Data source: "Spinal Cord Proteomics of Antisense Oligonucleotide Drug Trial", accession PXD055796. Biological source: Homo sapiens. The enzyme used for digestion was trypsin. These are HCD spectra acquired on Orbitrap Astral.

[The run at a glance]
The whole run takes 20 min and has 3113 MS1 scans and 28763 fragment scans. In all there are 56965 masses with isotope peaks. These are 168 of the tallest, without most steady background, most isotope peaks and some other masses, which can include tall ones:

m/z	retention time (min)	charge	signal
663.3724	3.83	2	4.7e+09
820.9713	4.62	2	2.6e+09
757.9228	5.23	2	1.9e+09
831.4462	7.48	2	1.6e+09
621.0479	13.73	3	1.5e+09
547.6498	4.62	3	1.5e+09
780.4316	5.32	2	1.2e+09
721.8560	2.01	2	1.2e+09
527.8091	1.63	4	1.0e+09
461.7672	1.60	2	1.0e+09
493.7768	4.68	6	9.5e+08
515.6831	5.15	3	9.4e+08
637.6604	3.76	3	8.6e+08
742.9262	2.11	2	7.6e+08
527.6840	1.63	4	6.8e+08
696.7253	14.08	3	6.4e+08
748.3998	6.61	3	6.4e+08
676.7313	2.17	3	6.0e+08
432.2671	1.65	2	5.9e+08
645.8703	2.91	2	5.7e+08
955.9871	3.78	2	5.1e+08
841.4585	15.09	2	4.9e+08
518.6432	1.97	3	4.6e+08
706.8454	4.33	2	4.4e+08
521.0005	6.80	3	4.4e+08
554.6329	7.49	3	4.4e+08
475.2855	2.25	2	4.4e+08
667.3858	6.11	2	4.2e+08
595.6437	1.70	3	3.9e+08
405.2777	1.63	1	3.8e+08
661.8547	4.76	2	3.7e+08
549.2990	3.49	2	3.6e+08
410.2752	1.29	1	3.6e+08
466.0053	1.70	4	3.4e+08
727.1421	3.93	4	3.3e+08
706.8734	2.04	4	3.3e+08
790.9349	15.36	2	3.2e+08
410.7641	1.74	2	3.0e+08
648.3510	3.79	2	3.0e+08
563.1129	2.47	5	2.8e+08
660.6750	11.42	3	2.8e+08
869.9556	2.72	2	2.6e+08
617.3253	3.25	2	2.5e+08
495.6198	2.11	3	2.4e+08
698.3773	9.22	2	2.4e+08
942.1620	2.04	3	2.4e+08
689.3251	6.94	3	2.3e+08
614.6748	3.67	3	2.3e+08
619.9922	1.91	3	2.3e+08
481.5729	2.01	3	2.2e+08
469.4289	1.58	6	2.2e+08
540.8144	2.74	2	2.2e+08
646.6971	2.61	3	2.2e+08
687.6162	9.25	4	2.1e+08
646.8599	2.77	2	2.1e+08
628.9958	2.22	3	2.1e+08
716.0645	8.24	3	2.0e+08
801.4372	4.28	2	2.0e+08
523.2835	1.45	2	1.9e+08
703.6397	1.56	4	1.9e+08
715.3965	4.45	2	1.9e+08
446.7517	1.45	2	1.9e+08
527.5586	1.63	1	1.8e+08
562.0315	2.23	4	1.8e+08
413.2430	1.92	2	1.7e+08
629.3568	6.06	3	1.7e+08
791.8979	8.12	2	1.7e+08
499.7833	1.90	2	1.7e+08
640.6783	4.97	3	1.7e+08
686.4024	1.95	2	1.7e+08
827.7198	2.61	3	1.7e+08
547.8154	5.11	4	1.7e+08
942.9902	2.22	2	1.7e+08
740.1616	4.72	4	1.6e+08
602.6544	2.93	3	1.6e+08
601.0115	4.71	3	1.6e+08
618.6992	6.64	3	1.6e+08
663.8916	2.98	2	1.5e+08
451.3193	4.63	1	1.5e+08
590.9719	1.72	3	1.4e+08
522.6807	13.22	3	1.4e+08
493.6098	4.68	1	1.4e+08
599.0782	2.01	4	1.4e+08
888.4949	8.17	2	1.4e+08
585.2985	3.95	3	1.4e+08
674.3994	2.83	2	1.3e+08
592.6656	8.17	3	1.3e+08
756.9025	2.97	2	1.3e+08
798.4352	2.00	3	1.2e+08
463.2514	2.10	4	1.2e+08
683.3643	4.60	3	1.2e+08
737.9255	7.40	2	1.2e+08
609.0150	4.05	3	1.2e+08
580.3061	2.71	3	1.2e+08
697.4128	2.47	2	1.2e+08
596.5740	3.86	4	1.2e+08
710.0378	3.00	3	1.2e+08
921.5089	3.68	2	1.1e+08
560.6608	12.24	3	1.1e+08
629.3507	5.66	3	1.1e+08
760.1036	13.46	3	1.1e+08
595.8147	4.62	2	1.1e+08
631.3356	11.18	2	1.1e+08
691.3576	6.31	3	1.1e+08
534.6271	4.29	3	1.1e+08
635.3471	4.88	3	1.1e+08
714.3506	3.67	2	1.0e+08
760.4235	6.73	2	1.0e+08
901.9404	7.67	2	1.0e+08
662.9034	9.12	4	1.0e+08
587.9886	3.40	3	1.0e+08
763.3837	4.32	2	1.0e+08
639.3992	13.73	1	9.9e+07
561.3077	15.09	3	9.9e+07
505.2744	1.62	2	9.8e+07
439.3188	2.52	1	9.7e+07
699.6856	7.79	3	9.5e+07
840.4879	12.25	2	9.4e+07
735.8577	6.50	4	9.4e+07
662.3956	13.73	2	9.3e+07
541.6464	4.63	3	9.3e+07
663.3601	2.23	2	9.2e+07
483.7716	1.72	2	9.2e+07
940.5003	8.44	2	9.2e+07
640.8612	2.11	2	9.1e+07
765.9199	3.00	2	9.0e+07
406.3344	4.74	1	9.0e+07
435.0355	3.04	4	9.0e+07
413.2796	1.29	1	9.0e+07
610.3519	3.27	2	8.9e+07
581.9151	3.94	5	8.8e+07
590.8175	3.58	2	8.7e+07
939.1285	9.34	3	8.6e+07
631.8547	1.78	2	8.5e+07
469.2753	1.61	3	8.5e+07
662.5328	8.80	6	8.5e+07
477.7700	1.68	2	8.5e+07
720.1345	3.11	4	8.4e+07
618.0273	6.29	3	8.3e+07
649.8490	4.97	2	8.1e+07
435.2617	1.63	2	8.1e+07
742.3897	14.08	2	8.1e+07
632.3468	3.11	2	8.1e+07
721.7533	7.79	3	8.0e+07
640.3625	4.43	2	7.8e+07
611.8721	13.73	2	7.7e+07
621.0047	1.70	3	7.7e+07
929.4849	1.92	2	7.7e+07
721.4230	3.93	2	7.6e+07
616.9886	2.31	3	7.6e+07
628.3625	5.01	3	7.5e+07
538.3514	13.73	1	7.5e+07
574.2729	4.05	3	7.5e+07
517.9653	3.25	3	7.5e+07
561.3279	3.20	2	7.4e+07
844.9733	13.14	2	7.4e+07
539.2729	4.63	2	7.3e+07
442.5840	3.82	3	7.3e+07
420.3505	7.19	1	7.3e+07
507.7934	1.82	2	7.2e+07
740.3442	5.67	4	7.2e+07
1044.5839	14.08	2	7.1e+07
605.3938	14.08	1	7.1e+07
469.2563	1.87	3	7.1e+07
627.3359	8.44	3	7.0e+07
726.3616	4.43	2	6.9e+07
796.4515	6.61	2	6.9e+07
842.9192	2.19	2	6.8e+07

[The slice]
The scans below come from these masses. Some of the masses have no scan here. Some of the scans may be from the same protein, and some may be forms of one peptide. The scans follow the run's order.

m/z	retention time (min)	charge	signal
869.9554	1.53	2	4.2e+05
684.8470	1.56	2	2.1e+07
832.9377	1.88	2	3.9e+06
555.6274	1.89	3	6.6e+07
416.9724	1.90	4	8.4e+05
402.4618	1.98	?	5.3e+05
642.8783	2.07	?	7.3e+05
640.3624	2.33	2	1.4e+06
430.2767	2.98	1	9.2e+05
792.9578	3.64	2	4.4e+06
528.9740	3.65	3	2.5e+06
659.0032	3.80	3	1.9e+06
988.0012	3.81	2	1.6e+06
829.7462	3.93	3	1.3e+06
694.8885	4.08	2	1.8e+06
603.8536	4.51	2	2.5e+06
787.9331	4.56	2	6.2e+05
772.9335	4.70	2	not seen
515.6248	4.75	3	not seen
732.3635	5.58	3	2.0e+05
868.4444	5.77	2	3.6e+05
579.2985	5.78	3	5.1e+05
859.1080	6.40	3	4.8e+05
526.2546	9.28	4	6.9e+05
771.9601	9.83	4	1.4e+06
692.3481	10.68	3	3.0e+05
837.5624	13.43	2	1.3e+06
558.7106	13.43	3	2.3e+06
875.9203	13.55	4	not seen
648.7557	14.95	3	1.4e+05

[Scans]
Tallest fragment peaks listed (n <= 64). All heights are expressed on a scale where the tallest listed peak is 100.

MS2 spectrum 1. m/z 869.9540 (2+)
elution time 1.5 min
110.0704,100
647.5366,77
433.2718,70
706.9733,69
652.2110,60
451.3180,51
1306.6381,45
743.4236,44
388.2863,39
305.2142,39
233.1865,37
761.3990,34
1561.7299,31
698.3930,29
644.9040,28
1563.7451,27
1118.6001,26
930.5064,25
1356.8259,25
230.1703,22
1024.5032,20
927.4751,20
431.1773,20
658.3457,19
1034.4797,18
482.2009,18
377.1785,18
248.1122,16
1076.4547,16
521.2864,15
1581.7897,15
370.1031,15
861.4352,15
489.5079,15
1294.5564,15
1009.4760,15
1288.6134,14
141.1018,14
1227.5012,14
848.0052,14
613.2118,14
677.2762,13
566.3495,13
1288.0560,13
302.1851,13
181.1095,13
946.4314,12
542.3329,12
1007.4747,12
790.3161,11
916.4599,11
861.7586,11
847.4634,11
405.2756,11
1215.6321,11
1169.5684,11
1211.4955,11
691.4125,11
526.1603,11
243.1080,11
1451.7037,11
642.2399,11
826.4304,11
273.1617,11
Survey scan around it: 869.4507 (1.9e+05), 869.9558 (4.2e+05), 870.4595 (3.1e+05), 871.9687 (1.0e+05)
Fragment annotation: imm. H 110.0704 | b1 433.2718 | y1 451.3180 | y8 1306.6381 | intact tag 305.2142 | b3 698.3930 | y6-NH3 1024.5032 | y5 927.4751 | parent-NH3^2 861.4352 | b8 1288.6134 | y2 566.3495 | a2 542.3329 | a1 405.2756 | y7 1169.5684 | y4 826.4304
First choice: [+304.2071]-QHQNTMEDK[+304.2071]
Posterior probability: 99%
Runners-up: none
Protein: DNA-dependent protein kinase catalytic subunit (PRKDC, P78527)

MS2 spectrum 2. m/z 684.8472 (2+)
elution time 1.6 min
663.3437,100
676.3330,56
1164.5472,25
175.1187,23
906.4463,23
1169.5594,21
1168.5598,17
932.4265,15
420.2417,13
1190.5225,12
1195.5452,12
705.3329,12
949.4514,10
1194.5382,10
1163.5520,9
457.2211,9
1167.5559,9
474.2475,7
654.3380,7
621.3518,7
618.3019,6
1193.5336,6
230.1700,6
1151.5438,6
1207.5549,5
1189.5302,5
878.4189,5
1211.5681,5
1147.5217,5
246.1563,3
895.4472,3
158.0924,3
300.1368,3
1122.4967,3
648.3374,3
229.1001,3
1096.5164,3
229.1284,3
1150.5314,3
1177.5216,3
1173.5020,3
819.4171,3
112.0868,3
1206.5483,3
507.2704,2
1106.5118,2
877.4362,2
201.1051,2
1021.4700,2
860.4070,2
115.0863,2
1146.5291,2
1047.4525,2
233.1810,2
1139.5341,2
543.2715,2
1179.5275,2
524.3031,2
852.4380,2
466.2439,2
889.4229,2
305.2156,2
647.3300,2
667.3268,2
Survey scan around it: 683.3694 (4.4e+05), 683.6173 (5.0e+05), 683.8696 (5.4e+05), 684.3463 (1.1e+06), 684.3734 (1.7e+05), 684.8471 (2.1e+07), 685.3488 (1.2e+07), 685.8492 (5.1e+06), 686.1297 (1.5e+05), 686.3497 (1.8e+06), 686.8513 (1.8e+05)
Fragment annotation: parent-NH3^2 676.3330 | y1 175.1187 | y9-NH3 932.4265 | b1 420.2417 | y7 705.3329 | y9 949.4514 | y4-NH3 457.2211 | y4 474.2475 | y6 618.3019 | b6-NH3 878.4189 | y2 246.1563 | b6 895.4472 | y1-NH3 158.0924 | internal-PMA 300.1368 | y2-NH3 229.1284 | imm. R-NH3 112.0868 | b2 507.2704 | b8-NH3 1106.5118 | b6-H2O 877.4362 | y5-H2O 543.2715 | intact tag 305.2156 | b3-NH3 647.3300
First choice: [+304.2071]-DSR[+0.9840]SGSPMAR
Posterior probability: 70%
Runners-up: other 30%
Protein: Myelin basic protein (MBP, P02686), if the peptide is right

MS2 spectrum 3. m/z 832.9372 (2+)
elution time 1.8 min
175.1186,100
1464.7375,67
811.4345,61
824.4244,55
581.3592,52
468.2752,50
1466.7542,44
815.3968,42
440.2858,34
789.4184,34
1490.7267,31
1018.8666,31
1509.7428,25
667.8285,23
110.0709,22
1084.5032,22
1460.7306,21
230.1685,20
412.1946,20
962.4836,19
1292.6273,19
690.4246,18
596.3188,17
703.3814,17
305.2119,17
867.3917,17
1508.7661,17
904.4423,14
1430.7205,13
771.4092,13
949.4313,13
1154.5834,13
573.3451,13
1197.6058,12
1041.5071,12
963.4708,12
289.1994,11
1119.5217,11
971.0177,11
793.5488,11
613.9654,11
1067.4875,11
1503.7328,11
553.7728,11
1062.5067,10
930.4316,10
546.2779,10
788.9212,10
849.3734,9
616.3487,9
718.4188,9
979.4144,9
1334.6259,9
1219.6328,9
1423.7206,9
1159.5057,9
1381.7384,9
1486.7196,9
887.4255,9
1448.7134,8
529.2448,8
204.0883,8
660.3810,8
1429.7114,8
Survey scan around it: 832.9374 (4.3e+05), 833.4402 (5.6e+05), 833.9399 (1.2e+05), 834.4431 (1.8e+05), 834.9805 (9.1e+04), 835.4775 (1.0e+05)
Fragment annotation: y1 175.1186 | parent-NH3^2 824.4244 | b2 581.3592 | b1 468.2752 | y7-NH3 815.3968 | a1 440.2858 | imm. H 110.0709 | y9 1084.5032 | b5 962.4836 | a3 690.4246 | y6 703.3814 | intact tag 305.2119 | y10 1197.6058 | y9-NH3 1067.4875 | b7^2 553.7728 | y8-NH3 930.4316 | y5 616.3487 | b3 718.4188 | b8 1219.6328
First choice: [+304.2071]-YLHDESGLNR[+0.9840]R
Posterior probability: 80%
Runners-up: [+304.2071]-YLHDESGLN[+0.9840]RR 15%
These differ only in where the modification sits.
Protein: Septin-2 (SEPTIN2, Q15019)

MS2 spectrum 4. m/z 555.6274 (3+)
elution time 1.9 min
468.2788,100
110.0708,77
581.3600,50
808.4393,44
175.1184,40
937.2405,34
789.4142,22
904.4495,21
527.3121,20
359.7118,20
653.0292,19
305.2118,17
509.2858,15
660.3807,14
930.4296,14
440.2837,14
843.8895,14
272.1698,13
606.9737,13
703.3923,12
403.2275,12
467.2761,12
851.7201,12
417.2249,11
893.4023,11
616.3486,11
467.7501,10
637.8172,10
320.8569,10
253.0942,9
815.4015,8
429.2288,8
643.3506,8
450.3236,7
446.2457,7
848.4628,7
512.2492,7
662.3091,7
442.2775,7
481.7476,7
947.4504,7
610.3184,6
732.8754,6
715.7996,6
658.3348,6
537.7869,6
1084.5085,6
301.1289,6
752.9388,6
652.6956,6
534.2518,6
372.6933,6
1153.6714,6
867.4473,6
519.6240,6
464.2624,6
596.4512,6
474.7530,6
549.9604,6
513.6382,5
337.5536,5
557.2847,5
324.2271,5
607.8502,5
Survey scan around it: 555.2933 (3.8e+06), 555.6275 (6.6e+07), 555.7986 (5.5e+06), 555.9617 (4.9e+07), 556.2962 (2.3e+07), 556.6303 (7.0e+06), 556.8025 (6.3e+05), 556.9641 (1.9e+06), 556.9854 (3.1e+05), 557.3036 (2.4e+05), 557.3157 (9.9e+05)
Fragment annotation: b1 468.2788 | imm. H 110.0708 | b2 581.3600 | y1 175.1184 | b3^2 359.7118 | intact tag 305.2118 | y8-NH3 930.4296 | a1 440.2837 | b4^2 417.2249 | y5 616.3486 | internal-HD 253.0942 | y7-NH3 815.4015 | y3 446.2457 | b5^2 481.7476 | y8 947.4504 | b8^2 610.3184 | b9-H2O^2 658.3348 | y9 1084.5085 | y9-NH3^2 534.2518
First choice: [+304.2071]-YLHDESGLNR[+0.9840]R
Posterior probability: 90%
Runners-up: [+304.2071]-YLHDESGLN[+0.9840]RR 5%
These differ only in where the modification sits.
Protein: Septin-2 (SEPTIN2, Q15019)

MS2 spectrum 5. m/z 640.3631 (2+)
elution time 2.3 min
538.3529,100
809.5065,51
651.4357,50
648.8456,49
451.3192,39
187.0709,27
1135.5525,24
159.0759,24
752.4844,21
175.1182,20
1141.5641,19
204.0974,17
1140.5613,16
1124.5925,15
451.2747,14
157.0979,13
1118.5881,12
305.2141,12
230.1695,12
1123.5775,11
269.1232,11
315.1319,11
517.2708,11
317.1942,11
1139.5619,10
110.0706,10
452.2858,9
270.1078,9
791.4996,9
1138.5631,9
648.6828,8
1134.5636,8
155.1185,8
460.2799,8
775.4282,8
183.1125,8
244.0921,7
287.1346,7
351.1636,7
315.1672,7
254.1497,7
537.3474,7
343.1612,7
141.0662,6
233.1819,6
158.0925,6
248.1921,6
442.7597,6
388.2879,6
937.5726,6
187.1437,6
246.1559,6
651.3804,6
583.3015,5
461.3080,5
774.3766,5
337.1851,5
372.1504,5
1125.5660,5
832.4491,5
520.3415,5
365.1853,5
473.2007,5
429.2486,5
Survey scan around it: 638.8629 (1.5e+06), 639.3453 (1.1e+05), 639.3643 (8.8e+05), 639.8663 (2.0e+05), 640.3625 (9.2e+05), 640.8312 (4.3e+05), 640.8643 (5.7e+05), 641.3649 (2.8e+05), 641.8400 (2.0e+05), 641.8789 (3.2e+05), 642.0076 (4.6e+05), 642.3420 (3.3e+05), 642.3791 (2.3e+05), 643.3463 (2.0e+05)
Fragment annotation: y2 538.3529 | y5 809.5065 | y3 651.4357 | y1 451.3192 | y4 752.4844 | b2 157.0979 | intact tag 305.2141 | internal-QGT-H2O 269.1232 | internal-DAQ 315.1319 | y5-H2O 791.4996 | y6-H2O^2 460.2799 | internal-QGT 287.1346 | a4 315.1672 | b4 343.1612 | y6 937.5726 | internal-DAQG 372.1504 | y2-H2O 520.3415
First choice: GVDAQGTLSK[+304.2071]
Posterior probability: 99%
Runners-up: none
Protein: Myelin basic protein (MBP, P02686)

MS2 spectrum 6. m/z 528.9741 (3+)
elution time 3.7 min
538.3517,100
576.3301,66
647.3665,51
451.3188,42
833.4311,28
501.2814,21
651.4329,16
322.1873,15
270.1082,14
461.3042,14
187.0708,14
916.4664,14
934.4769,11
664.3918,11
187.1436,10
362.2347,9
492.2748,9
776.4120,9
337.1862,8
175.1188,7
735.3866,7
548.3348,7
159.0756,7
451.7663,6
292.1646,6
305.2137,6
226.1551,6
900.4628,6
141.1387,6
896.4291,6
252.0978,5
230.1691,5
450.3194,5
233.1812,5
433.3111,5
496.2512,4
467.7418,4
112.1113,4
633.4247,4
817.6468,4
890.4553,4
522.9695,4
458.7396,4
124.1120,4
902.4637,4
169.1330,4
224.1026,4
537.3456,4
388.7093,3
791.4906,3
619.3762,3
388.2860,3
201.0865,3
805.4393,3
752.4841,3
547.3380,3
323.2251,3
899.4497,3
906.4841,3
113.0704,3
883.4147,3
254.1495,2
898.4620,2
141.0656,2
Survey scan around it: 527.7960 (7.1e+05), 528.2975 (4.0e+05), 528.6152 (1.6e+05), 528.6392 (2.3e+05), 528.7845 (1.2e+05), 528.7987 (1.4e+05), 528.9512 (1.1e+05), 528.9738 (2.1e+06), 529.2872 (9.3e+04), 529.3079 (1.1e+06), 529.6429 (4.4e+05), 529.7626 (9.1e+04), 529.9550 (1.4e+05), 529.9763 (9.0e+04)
Against scan 5, the neutral mass is about 305.19 Da heavier. Recurring here: scan 5's y1, y2, y3 and y4.
Fragment annotation: y2 538.3517 | b3 576.3301 | b4 647.3665 | y1 451.3188 | b6 833.4311 | y3 651.4329 | b2 461.3042 | internal-DA 187.0708 | b7-H2O 916.4664 | b7 934.4769 | b1 362.2347 | b5 776.4120 | a3 548.3348 | internal-GT 159.0756 | intact tag 305.2137 | a2 433.3111 | y3-H2O 633.4247 | parent-H2O^3 522.9695 | y5-H2O 791.4906 | a4 619.3762 | internal-AQ[+0.9840] 201.0865 | a6 805.4393 | y4 752.4841 | a7 906.4841 | internal-GT-H2O 141.0656
First choice: [+304.2071]-GVDAQ[+0.9840]GTLSK[+304.2071]
Posterior probability: 99%
Runners-up: none
Protein: Myelin basic protein (MBP, P02686)

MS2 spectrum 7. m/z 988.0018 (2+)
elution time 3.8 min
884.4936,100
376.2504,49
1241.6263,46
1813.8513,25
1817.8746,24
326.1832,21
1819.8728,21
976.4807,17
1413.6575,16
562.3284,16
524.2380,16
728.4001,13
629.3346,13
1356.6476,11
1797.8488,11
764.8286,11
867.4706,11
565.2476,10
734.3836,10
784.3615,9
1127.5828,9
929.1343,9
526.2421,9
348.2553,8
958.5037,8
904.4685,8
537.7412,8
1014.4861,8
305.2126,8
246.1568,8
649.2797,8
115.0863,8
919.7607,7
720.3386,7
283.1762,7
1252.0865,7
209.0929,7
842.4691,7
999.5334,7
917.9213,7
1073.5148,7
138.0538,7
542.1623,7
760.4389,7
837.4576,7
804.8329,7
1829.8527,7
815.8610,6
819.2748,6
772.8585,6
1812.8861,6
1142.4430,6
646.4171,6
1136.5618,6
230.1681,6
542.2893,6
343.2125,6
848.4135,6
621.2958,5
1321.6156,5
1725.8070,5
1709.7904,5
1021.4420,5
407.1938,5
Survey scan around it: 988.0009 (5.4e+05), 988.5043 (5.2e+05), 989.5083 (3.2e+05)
Fragment annotation: y9 884.4936 | b1 376.2504 | y12 1241.6263 | y3-NH3 326.1832 | b6 976.4807 | y14 1413.6575 | b2 562.3284 | y7 728.4001 | y6 629.3346 | y13 1356.6476 | y9-NH3 867.4706 | b4 734.3836 | y11 1127.5828 | a1 348.2553 | intact tag 305.2126 | y2 246.1568 | y10 999.5334 | b7-H2O 1073.5148 | y3 343.2125 | b5 848.4135
First choice: [+304.2071]-AWGN[+0.9840]NQDGVVASQPAR
Posterior probability: 98%
Runners-up: none
Protein: Synaptosomal-associated protein 25 (SNAP25, P60880)

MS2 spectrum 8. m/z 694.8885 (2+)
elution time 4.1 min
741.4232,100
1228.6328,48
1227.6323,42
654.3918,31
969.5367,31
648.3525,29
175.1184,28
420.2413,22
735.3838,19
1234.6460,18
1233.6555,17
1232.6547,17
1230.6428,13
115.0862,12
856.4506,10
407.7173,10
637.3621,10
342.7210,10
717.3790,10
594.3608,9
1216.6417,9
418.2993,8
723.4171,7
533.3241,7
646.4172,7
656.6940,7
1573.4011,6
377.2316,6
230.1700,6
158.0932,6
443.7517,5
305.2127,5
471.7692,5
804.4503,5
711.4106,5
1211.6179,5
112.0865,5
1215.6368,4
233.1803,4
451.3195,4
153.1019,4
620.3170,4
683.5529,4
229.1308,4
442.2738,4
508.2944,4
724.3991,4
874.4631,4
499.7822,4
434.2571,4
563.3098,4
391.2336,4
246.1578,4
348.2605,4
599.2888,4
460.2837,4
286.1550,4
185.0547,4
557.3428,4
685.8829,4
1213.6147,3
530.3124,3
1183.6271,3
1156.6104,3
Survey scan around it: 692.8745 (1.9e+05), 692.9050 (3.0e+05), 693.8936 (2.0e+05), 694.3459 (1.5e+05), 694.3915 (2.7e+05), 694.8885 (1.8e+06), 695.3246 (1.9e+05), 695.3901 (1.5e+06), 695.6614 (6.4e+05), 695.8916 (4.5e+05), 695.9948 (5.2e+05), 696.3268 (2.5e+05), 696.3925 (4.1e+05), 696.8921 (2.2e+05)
Fragment annotation: y7 741.4232 | y6 654.3918 | y9 969.5367 | b3 648.3525 | y1 175.1184 | b1 420.2413 | b4 735.3838 | y8 856.4506 | y6-NH3 637.3621 | b4-H2O 717.3790 | y7-H2O 723.4171 | b2 533.3241 | y1-NH3 158.0932 | intact tag 305.2127 | imm. R-NH3 112.0865 | y2-NH3 229.1308 | y4-H2O 442.2738 | y7-NH3 724.3991 | y2 246.1578 | y4 460.2837 | y5 557.3428 | parent-H2O^2 685.8829
First choice: [+304.2071]-DIDSPPITAR
Posterior probability: 99%
Runners-up: none
Protein: Pyruvate kinase PKM (PKM, P14618)

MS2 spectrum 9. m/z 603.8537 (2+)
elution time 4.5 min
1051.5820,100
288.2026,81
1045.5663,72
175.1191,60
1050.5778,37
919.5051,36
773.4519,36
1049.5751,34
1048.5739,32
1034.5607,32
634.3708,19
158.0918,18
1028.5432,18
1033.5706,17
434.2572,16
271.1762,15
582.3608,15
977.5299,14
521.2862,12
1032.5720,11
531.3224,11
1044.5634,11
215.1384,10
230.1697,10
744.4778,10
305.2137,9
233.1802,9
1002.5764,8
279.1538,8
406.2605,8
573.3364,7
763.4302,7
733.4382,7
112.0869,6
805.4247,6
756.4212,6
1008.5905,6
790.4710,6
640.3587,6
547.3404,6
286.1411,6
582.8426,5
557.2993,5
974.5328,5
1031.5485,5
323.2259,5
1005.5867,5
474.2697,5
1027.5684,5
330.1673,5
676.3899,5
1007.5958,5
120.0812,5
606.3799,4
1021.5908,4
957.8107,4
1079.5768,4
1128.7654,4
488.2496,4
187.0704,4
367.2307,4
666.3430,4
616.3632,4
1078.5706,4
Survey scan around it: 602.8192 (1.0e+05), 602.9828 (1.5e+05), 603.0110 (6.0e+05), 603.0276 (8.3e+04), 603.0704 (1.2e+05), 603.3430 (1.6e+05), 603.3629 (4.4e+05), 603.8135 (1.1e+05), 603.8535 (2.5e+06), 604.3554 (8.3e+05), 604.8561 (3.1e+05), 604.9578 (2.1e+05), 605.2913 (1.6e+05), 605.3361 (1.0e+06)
Fragment annotation: y2 288.2026 | y1 175.1191 | b6 919.5051 | y7 773.4519 | b3 634.3708 | y1-NH3 158.0918 | b1 434.2572 | y2-NH3 271.1762 | b2 521.2862 | b7 1032.5720 | intact tag 305.2137 | a1 406.2605 | y5 573.3364 | b4 733.4382 | imm. R-NH3 112.0869 | y7-NH3 756.4212 | b5 790.4710 | internal-VGE 286.1411 | y4 474.2697 | a3 606.3799 | b3-H2O 616.3632
First choice: [+304.2071]-ESIVGEIR
Posterior probability: 90%
Runners-up: none
Protein: Protein ITPRID2 (ITPRID2, P28290)

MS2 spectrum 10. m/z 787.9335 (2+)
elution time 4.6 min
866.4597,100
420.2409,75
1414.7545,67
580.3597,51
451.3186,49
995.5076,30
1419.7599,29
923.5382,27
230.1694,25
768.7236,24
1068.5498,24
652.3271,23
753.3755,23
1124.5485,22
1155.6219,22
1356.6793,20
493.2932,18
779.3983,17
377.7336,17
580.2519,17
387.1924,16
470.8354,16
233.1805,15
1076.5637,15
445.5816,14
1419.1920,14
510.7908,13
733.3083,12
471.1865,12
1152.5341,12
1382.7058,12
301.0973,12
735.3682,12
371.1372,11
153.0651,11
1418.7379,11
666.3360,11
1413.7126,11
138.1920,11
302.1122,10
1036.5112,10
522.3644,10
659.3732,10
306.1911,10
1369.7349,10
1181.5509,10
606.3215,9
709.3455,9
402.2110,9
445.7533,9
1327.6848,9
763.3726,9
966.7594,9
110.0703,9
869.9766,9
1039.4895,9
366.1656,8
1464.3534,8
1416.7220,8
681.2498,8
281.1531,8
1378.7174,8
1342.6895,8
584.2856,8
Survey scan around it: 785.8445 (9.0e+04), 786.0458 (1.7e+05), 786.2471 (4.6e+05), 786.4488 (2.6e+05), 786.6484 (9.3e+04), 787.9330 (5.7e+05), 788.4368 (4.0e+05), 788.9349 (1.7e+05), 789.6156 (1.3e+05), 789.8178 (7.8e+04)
Fragment annotation: b5 866.4597 | b1 420.2409 | y2 580.3597 | y1 451.3186 | b6 995.5076 | y5 923.5382 | b3 652.3271 | b4 753.3755 | b7 1124.5485 | y7 1155.6219 | a2 493.2932 | b4-H2O 735.3682
First choice: [+304.2071]-DTMTLEEK[+304.2071]
Posterior probability: 98%
Runners-up: none
Protein: Neuronal-specific septin-3 (SEPTIN3, Q9UH03)

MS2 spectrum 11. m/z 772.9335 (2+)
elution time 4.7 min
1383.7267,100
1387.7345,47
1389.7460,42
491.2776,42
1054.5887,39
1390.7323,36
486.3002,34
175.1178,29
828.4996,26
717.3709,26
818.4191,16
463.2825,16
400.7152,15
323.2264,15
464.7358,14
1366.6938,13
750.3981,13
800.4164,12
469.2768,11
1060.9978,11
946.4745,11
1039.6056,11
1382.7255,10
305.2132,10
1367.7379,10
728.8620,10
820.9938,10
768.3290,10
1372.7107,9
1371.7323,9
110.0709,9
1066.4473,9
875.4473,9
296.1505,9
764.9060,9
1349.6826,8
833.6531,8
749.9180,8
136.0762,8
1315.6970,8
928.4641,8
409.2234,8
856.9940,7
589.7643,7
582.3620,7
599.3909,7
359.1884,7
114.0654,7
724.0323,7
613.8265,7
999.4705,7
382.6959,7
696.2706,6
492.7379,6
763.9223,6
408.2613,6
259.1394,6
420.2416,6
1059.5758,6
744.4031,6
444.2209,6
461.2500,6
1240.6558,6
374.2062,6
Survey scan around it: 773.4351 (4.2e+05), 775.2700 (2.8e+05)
Fragment annotation: b2 491.2776 | y9 1054.5887 | y4 486.3002 | y1 175.1178 | y7 828.4996 | b4 717.3709 | b5 818.4191 | a2 463.2825 | b5-H2O 800.4164 | y4-NH3 469.2768 | b6 946.4745 | intact tag 305.2132 | b6-H2O 928.4641 | y5-NH3 582.3620 | y5 599.3909 | parent-H2O^2 763.9223 | y2-NH3 259.1394 | b7 1059.5758
First choice: [+304.2071]-GEPETQLPLTR
Posterior probability: 99%
Runners-up: none
Protein: Protein CLEC16A (CLEC16A, Q2KHT3)

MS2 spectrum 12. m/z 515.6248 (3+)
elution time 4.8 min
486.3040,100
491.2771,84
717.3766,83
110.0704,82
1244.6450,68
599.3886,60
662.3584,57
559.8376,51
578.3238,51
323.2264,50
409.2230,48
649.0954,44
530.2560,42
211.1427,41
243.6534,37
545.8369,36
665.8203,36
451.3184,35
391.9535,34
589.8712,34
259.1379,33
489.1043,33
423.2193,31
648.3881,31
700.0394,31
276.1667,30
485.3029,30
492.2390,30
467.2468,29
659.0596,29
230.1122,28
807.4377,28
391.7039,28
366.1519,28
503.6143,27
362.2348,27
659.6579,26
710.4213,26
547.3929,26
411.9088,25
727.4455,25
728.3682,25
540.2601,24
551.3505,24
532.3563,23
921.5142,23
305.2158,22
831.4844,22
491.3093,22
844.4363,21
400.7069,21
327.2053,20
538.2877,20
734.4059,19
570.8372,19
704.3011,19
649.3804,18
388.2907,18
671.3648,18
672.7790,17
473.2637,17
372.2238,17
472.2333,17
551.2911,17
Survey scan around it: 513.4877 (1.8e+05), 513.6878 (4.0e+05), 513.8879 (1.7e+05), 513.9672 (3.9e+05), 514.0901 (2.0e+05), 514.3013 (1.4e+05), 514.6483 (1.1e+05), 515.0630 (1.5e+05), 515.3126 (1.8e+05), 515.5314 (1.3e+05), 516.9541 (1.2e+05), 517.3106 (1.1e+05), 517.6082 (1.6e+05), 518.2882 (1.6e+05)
Same neutral mass as scan 11, at another charge and at about the same time. Recurring here: that scan's b2, b4, y4 and y5.
Fragment annotation: y4 486.3040 | b2 491.2771 | b4 717.3766 | y5 599.3886 | y4^2 243.6534 | y2-NH3 259.1379 | y2 276.1667 | b1 362.2348 | y6-NH3 710.4213 | y6 727.4455 | intact tag 305.2158 | b2-H2O 473.2637 | y3-NH3 372.2238
First choice: [+304.2071]-GEPETQLPLTR
Posterior probability: 99%
Runners-up: none
Protein: Protein CLEC16A (CLEC16A, Q2KHT3)

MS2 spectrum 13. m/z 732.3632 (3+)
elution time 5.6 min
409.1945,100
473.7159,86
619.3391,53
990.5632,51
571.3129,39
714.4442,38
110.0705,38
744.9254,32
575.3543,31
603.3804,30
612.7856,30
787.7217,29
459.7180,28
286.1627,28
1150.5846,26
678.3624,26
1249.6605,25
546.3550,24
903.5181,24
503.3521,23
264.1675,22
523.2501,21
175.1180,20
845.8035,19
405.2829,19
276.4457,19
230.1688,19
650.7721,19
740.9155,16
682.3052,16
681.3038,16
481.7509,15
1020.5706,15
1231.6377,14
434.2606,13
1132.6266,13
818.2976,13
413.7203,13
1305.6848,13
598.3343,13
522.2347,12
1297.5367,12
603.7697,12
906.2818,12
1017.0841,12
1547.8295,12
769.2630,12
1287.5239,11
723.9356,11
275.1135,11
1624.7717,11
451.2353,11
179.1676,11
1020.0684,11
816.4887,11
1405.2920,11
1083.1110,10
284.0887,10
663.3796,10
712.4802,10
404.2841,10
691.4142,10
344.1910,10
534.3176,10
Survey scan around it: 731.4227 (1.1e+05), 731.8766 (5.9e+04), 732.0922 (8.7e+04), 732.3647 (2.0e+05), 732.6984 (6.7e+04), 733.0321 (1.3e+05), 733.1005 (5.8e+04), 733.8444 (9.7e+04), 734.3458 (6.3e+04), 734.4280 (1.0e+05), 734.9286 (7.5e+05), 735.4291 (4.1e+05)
Fragment annotation: b4^2 409.1945 | b5^2 473.7159 | y9 990.5632 | b2 571.3129 | imm. H 110.0705 | y5 575.3543 | b2^2 286.1627 | y10 1150.5846 | y11 1249.6605 | y8 903.5181 | b6^2 523.2501 | y1 175.1180 | b9-H2O^2 681.3038 | y11-H2O 1231.6377 | b1 434.2606 | y14 1624.7717 | y7 816.4887 | y3-NH3 344.1910
First choice: [+304.2071]-EHMDEVC[+57.0215]SSQLLTSVR
Posterior probability: 99%
Runners-up: none
Protein: Pericentriolar material 1 protein (PCM1, Q15154)

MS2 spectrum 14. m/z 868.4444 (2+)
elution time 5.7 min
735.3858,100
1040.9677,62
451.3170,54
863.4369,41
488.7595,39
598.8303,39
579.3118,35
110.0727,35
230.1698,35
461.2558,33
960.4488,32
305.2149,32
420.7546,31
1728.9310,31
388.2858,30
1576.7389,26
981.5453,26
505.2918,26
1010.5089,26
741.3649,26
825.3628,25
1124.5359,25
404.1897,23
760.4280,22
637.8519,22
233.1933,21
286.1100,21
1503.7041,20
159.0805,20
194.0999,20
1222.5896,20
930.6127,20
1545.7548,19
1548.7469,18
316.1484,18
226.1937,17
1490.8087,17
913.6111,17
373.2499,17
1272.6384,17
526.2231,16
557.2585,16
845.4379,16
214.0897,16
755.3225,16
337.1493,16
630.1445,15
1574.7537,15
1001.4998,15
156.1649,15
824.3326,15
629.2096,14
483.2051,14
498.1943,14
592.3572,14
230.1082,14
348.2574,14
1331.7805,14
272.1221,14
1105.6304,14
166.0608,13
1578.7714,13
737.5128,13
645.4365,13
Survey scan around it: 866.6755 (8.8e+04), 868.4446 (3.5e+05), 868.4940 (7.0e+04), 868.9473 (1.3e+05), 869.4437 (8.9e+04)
Fragment annotation: b4 735.3858 | y1 451.3170 | b5 863.4369 | intact tag 305.2149 | b6 1010.5089 | b5-H2O 845.4379 | y5 1001.4998 | a3 592.3572
First choice: [+304.2071]-DSLDQFDC[+57.0215]K[+304.2071]
Posterior probability: 95%
Runners-up: none
Protein: Exportin-5 (XPO5, Q9HAV4)

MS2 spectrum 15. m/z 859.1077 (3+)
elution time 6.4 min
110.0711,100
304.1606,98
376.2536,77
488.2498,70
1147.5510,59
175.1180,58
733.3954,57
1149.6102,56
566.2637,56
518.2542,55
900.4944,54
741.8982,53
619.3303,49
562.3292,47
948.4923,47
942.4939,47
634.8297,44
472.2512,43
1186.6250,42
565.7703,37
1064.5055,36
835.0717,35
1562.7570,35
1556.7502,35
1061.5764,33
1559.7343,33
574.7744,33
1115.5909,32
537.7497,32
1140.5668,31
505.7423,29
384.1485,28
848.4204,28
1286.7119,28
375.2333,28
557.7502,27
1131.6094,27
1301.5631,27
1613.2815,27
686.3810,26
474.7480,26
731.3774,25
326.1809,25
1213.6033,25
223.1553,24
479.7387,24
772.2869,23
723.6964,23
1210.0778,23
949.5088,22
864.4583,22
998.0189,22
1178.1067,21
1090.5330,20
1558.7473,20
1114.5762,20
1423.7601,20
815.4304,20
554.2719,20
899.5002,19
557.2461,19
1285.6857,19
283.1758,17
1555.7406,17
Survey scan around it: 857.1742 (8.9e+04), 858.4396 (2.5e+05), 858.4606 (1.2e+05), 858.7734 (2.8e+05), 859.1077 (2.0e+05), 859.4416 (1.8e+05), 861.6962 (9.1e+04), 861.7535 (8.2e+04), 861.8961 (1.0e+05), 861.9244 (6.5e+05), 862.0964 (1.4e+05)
Fragment annotation: y2 304.1606 | b1 376.2536 | y1 175.1180 | b4 733.3954 | y4 518.2542 | y14^2 741.8982 | b2 562.3292 | b5 848.4204 | y20-H2O^2 1090.5330
First choice: [+304.2071]-AWGNN[+0.9840]QDGVVASQPARVVDER selected as M+2
Posterior probability: 70%
Runners-up: [+304.2071]-AWGNNQDGVVASQ[+0.9840]PARVVDER selected as M+2 5%; other 25%
Protein: Synaptosomal-associated protein 25 (SNAP25, P60880), if the peptide is right

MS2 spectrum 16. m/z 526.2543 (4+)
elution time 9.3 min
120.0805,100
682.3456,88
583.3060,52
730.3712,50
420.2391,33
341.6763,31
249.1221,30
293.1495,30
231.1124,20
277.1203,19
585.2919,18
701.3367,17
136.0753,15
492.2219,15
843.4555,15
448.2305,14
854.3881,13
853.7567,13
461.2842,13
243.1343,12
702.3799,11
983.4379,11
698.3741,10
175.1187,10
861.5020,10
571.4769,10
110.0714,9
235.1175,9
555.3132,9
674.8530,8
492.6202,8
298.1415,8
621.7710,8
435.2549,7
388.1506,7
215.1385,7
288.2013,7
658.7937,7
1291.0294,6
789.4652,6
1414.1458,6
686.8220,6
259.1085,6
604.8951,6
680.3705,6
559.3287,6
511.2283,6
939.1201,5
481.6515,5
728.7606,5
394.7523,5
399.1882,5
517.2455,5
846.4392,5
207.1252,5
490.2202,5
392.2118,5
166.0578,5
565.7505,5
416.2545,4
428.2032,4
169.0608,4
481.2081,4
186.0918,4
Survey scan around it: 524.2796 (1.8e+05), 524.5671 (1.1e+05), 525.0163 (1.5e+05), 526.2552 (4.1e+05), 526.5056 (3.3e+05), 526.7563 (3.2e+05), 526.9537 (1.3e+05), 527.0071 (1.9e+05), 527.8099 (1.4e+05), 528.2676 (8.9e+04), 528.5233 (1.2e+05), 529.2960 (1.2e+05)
Fragment annotation: imm. F 120.0805 | y5 682.3456 | b2 583.3060 | b3 730.3712 | b1 420.2391 | y5^2 341.6763 | internal-EF-CO 249.1221 | y4^2 293.1495 | internal-EF 277.1203 | y4 585.2919 | parent^3 701.3367 | imm. Y 136.0753 | y8^2 492.2219 | b4 843.4555 | y3 448.2305 | y7 854.3881 | internal-LE 243.1343 | a3 702.3799 | y8 983.4379 | y1 175.1187 | imm. H 110.0714 | internal-PH 235.1175 | a2 555.3132 | y10-NH3^2 621.7710 | internal-LE-CO 215.1385 | y2 288.2013 | y11^2 686.8220 | internal-EF-H2O 259.1085 | y6^2 399.1882 | internal-PH-CO 207.1252 | y9^2 565.7505
First choice: [+304.2071]-DYFLEFEGDPHC[+57.0215]LR
Posterior probability: 99%
Runners-up: none
Protein: Guanine nucleotide-binding protein subunit alpha-13 (GNA13, Q14344)

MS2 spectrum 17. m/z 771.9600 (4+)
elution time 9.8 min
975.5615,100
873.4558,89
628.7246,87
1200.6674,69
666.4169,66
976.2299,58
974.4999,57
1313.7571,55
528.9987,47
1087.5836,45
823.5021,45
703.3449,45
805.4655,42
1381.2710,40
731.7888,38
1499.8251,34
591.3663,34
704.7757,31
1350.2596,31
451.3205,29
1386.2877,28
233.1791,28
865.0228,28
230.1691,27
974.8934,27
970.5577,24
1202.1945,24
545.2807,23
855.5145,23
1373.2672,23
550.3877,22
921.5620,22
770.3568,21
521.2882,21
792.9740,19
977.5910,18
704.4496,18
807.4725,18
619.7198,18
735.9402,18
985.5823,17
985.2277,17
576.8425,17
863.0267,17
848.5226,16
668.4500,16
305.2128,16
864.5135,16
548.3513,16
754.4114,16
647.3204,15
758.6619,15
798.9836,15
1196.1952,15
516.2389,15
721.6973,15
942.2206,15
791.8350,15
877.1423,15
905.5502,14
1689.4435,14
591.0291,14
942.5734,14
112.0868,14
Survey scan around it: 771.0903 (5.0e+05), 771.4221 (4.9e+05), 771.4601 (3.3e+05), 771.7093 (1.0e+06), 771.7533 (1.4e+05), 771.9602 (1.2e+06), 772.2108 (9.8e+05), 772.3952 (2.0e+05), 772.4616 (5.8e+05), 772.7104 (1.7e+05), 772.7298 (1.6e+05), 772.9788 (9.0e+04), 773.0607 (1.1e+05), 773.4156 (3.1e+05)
Fragment annotation: y8 873.4558 | b8^3 628.7246 | y11 1200.6674 | b9^3 666.4169 | y9 974.4999 | y12 1313.7571 | b6^3 528.9987 | y10 1087.5836 | b14^3 823.5021 | y6 703.3449 | y13 1499.8251 | b7^3 13C 591.3663 | b18^3 970.5577 | y4 545.2807 | b2 521.2882 | b5^2 576.8425 | intact tag 305.2128 | b7^3 591.0291 | b8^2 942.5734 | imm. R-NH3 112.0868
First choice: [+304.2071]-TDAK[+304.2071]QK[+304.2071]WLLLTGISAQQNR selected as M+1
Posterior probability: 99%
Runners-up: none
Protein: Clathrin heavy chain 1 (CLTC, Q00610)

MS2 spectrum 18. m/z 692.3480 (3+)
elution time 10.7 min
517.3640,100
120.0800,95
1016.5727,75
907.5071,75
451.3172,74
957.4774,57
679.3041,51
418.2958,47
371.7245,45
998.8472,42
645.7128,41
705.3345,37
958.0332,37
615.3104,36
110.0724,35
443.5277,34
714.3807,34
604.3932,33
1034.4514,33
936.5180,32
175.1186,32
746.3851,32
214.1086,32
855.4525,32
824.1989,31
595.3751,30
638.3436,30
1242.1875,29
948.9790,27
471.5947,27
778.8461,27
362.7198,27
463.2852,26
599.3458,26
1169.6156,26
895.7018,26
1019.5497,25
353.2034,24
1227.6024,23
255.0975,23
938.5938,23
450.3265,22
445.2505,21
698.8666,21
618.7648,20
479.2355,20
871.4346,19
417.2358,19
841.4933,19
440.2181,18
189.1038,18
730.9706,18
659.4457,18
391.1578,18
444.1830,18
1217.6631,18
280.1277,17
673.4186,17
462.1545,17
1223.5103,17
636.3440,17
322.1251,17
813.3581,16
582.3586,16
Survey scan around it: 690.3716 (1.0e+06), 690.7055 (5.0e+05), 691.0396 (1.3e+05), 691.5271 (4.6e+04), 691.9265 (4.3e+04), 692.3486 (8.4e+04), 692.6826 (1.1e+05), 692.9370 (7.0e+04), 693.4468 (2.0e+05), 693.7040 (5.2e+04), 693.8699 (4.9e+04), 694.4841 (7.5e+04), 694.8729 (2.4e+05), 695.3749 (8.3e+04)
Fragment annotation: b2 517.3640 | imm. F 120.0800 | b6 907.5071 | y5 679.3041 | b1 418.2958 | y5-CH4SO 615.3104 | b3 604.3932 | y1 175.1186 | b8 1169.6156 | internal-FDQ 391.1578 | b4-H2O 673.4186
First choice: [+304.2071]-LVSSSEFDQVLM[+15.9949]EDR
Posterior probability: 99%
Runners-up: none
Protein: Guanine nucleotide-binding protein subunit alpha-13 (GNA13, Q14344)

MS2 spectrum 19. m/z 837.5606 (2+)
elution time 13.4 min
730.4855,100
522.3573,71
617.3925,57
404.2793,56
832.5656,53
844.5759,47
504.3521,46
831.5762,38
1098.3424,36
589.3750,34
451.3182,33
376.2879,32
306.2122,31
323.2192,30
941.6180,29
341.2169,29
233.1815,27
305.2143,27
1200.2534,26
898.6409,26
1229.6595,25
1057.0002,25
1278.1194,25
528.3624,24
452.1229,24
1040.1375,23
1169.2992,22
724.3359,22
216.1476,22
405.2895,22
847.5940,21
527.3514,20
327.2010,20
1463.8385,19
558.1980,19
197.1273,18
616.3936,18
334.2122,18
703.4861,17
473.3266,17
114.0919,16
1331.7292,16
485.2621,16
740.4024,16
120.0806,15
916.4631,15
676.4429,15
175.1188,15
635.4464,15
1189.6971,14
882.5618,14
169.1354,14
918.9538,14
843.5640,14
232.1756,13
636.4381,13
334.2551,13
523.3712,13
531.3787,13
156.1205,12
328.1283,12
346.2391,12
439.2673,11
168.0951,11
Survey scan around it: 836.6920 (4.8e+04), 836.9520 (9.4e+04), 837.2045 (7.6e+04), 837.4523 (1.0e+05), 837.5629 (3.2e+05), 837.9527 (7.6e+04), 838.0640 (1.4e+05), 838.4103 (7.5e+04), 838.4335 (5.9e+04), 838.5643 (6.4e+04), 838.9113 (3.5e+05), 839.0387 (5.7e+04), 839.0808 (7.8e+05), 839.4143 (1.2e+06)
Fragment annotation: b4 730.4855 | y2 522.3573 | b3 617.3925 | b1 404.2793 | y5 831.5762 | y1 451.3182 | a1 376.2879 | internal-NII 341.2169 | intact tag 305.2143 | internal-VNI 327.2010 | y3 635.4464 | b5 843.5640
First choice: [+304.2071]-VVNIIPVIAK[+304.2071]
Posterior probability: 99%
Runners-up: none
Protein: Neuronal-specific septin-3 (SEPTIN3, Q9UH03)

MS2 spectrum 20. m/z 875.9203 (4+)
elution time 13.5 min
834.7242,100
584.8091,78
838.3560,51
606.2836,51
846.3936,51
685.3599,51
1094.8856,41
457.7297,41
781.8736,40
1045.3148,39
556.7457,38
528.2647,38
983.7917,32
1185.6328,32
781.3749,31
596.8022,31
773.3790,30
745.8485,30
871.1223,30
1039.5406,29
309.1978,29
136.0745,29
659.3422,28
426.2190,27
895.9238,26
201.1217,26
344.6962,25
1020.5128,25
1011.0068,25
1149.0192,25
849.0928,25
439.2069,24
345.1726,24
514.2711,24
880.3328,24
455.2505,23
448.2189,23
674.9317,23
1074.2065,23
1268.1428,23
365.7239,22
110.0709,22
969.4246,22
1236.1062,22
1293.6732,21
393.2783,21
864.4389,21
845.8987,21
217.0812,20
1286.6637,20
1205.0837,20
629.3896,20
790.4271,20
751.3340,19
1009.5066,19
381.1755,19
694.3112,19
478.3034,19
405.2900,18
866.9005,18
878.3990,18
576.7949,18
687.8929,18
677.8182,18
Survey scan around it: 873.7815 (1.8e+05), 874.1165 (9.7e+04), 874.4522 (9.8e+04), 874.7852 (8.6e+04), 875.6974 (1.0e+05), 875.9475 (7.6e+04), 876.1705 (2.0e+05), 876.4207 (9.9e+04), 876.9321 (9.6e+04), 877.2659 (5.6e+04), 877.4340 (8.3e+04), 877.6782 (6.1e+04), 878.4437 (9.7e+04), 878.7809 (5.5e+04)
Fragment annotation: b7^2 584.8091 | y6 606.2836 | b11^2 13C 846.3936 | b3 685.3599 | b10^2 13C 781.8736 | b6^2 528.2647 | b10^2 781.3749 | y4 448.2189 | imm. H 110.0709 | y9 969.4246 | b11^2 845.8987
First choice: [+304.2071]-DHQPC[+57.0215]IIFMDEIDAIGGRRFSEGTSADR selected as M+3
Posterior probability: 70%
Runners-up: other 30%
Protein: 26S proteasome regulatory subunit 10B (PSMC6, P62333), if the peptide is right

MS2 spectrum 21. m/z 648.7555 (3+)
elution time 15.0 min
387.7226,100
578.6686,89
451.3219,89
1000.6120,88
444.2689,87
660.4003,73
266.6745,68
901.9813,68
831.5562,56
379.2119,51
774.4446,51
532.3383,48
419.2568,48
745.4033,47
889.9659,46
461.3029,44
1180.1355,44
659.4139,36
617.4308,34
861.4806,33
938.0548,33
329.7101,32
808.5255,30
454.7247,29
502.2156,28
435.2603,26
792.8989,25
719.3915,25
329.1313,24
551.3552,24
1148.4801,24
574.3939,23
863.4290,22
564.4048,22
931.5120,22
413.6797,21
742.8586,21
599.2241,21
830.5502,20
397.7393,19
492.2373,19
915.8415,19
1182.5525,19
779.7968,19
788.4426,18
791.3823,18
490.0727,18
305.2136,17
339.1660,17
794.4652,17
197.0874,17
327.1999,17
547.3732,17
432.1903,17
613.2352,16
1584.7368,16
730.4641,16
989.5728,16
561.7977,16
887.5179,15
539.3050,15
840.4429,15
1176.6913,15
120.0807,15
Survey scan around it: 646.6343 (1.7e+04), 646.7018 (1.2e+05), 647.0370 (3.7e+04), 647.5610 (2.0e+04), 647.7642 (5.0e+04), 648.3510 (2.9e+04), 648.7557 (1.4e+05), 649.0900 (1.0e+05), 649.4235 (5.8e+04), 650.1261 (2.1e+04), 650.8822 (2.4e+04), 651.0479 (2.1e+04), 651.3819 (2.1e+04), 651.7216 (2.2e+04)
Fragment annotation: y1 451.3219 | b6 1000.6120 | b3 660.4003 | y5 831.5562 | b4 774.4446 | b2 532.3383 | b1 419.2568 | y3-H2O 617.4308 | y2 564.4048 | intact tag 305.2136 | y2-NH3 547.3732 | b5 887.5179
First choice: [+304.2071]-NLQNLLILT[-18.0106]AIK[+304.2071]
Posterior probability: 60%
Runners-up: other 40%
Protein: Clathrin heavy chain 1 (CLTC, Q00610) (or a close relative), if the peptide is right

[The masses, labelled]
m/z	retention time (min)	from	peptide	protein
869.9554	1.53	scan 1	[+304.2071]-QHQNTMEDK[+304.2071]	PRKDC
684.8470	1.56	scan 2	[+304.2071]-DSR[+0.9840]SGSPMAR (uncertain)	MBP, if the peptide is right
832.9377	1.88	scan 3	[+304.2071]-YLHDESGLNR[+0.9840]R (site uncertain)	SEPTIN2
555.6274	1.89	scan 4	[+304.2071]-YLHDESGLNR[+0.9840]R (site uncertain)	SEPTIN2
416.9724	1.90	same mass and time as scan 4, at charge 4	[+304.2071]-YLHDESGLNR[+0.9840]R (site uncertain)	SEPTIN2
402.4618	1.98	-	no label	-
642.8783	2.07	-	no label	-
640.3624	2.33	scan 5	GVDAQGTLSK[+304.2071]	MBP
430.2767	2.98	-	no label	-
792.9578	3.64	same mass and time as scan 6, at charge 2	[+304.2071]-GVDAQ[+0.9840]GTLSK[+304.2071]	MBP
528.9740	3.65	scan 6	[+304.2071]-GVDAQ[+0.9840]GTLSK[+304.2071]	MBP
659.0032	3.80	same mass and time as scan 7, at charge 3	[+304.2071]-AWGN[+0.9840]NQDGVVASQPAR	SNAP25
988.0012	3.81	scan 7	[+304.2071]-AWGN[+0.9840]NQDGVVASQPAR	SNAP25
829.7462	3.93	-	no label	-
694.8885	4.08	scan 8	[+304.2071]-DIDSPPITAR	PKM
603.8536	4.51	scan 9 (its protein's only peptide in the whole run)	[+304.2071]-ESIVGEIR	ITPRID2 (rests on one peptide)
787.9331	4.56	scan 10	[+304.2071]-DTMTLEEK[+304.2071]	SEPTIN3
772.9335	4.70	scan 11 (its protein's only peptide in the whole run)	[+304.2071]-GEPETQLPLTR	CLEC16A (rests on one peptide)
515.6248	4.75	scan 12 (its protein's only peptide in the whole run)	[+304.2071]-GEPETQLPLTR	CLEC16A (rests on one peptide)
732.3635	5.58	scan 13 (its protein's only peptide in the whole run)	[+304.2071]-EHMDEVC[+57.0215]SSQLLTSVR	PCM1 (rests on one peptide)
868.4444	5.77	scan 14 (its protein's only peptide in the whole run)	[+304.2071]-DSLDQFDC[+57.0215]K[+304.2071]	XPO5 (rests on one peptide)
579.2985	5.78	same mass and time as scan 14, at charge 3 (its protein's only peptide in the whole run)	[+304.2071]-DSLDQFDC[+57.0215]K[+304.2071]	XPO5 (rests on one peptide)
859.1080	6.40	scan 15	[+304.2071]-AWGNN[+0.9840]QDGVVASQPARVVDER selected as M+2 (uncertain)	SNAP25, if the peptide is right
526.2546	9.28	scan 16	[+304.2071]-DYFLEFEGDPHC[+57.0215]LR	GNA13
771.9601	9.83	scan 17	[+304.2071]-TDAK[+304.2071]QK[+304.2071]WLLLTGISAQQNR selected as M+1	CLTC
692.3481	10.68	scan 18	[+304.2071]-LVSSSEFDQVLM[+15.9949]EDR	GNA13
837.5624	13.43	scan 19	[+304.2071]-VVNIIPVIAK[+304.2071]	SEPTIN3
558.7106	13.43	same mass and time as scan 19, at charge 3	[+304.2071]-VVNIIPVIAK[+304.2071]	SEPTIN3
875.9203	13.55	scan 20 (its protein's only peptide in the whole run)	[+304.2071]-DHQPC[+57.0215]IIFMDEIDAIGGRRFSEGTSADR selected as M+3 (uncertain)	PSMC6, if the peptide is right (rests on one peptide)
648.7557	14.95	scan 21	[+304.2071]-NLQNLLILT[-18.0106]AIK[+304.2071] (uncertain)	CLTC (or a close relative), if the peptide is right

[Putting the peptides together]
- Scans 10 and 19: 2 peptides of Neuronal-specific septin-3 (SEPTIN3, Q9UH03). These scans cover residues 199-208 and 210-217 of its 358 residues.
- Scans 16 and 18: 2 peptides of Guanine nucleotide-binding protein subunit alpha-13 (GNA13, Q14344). These scans cover residues 246-260 and 307-320 of its 377 residues.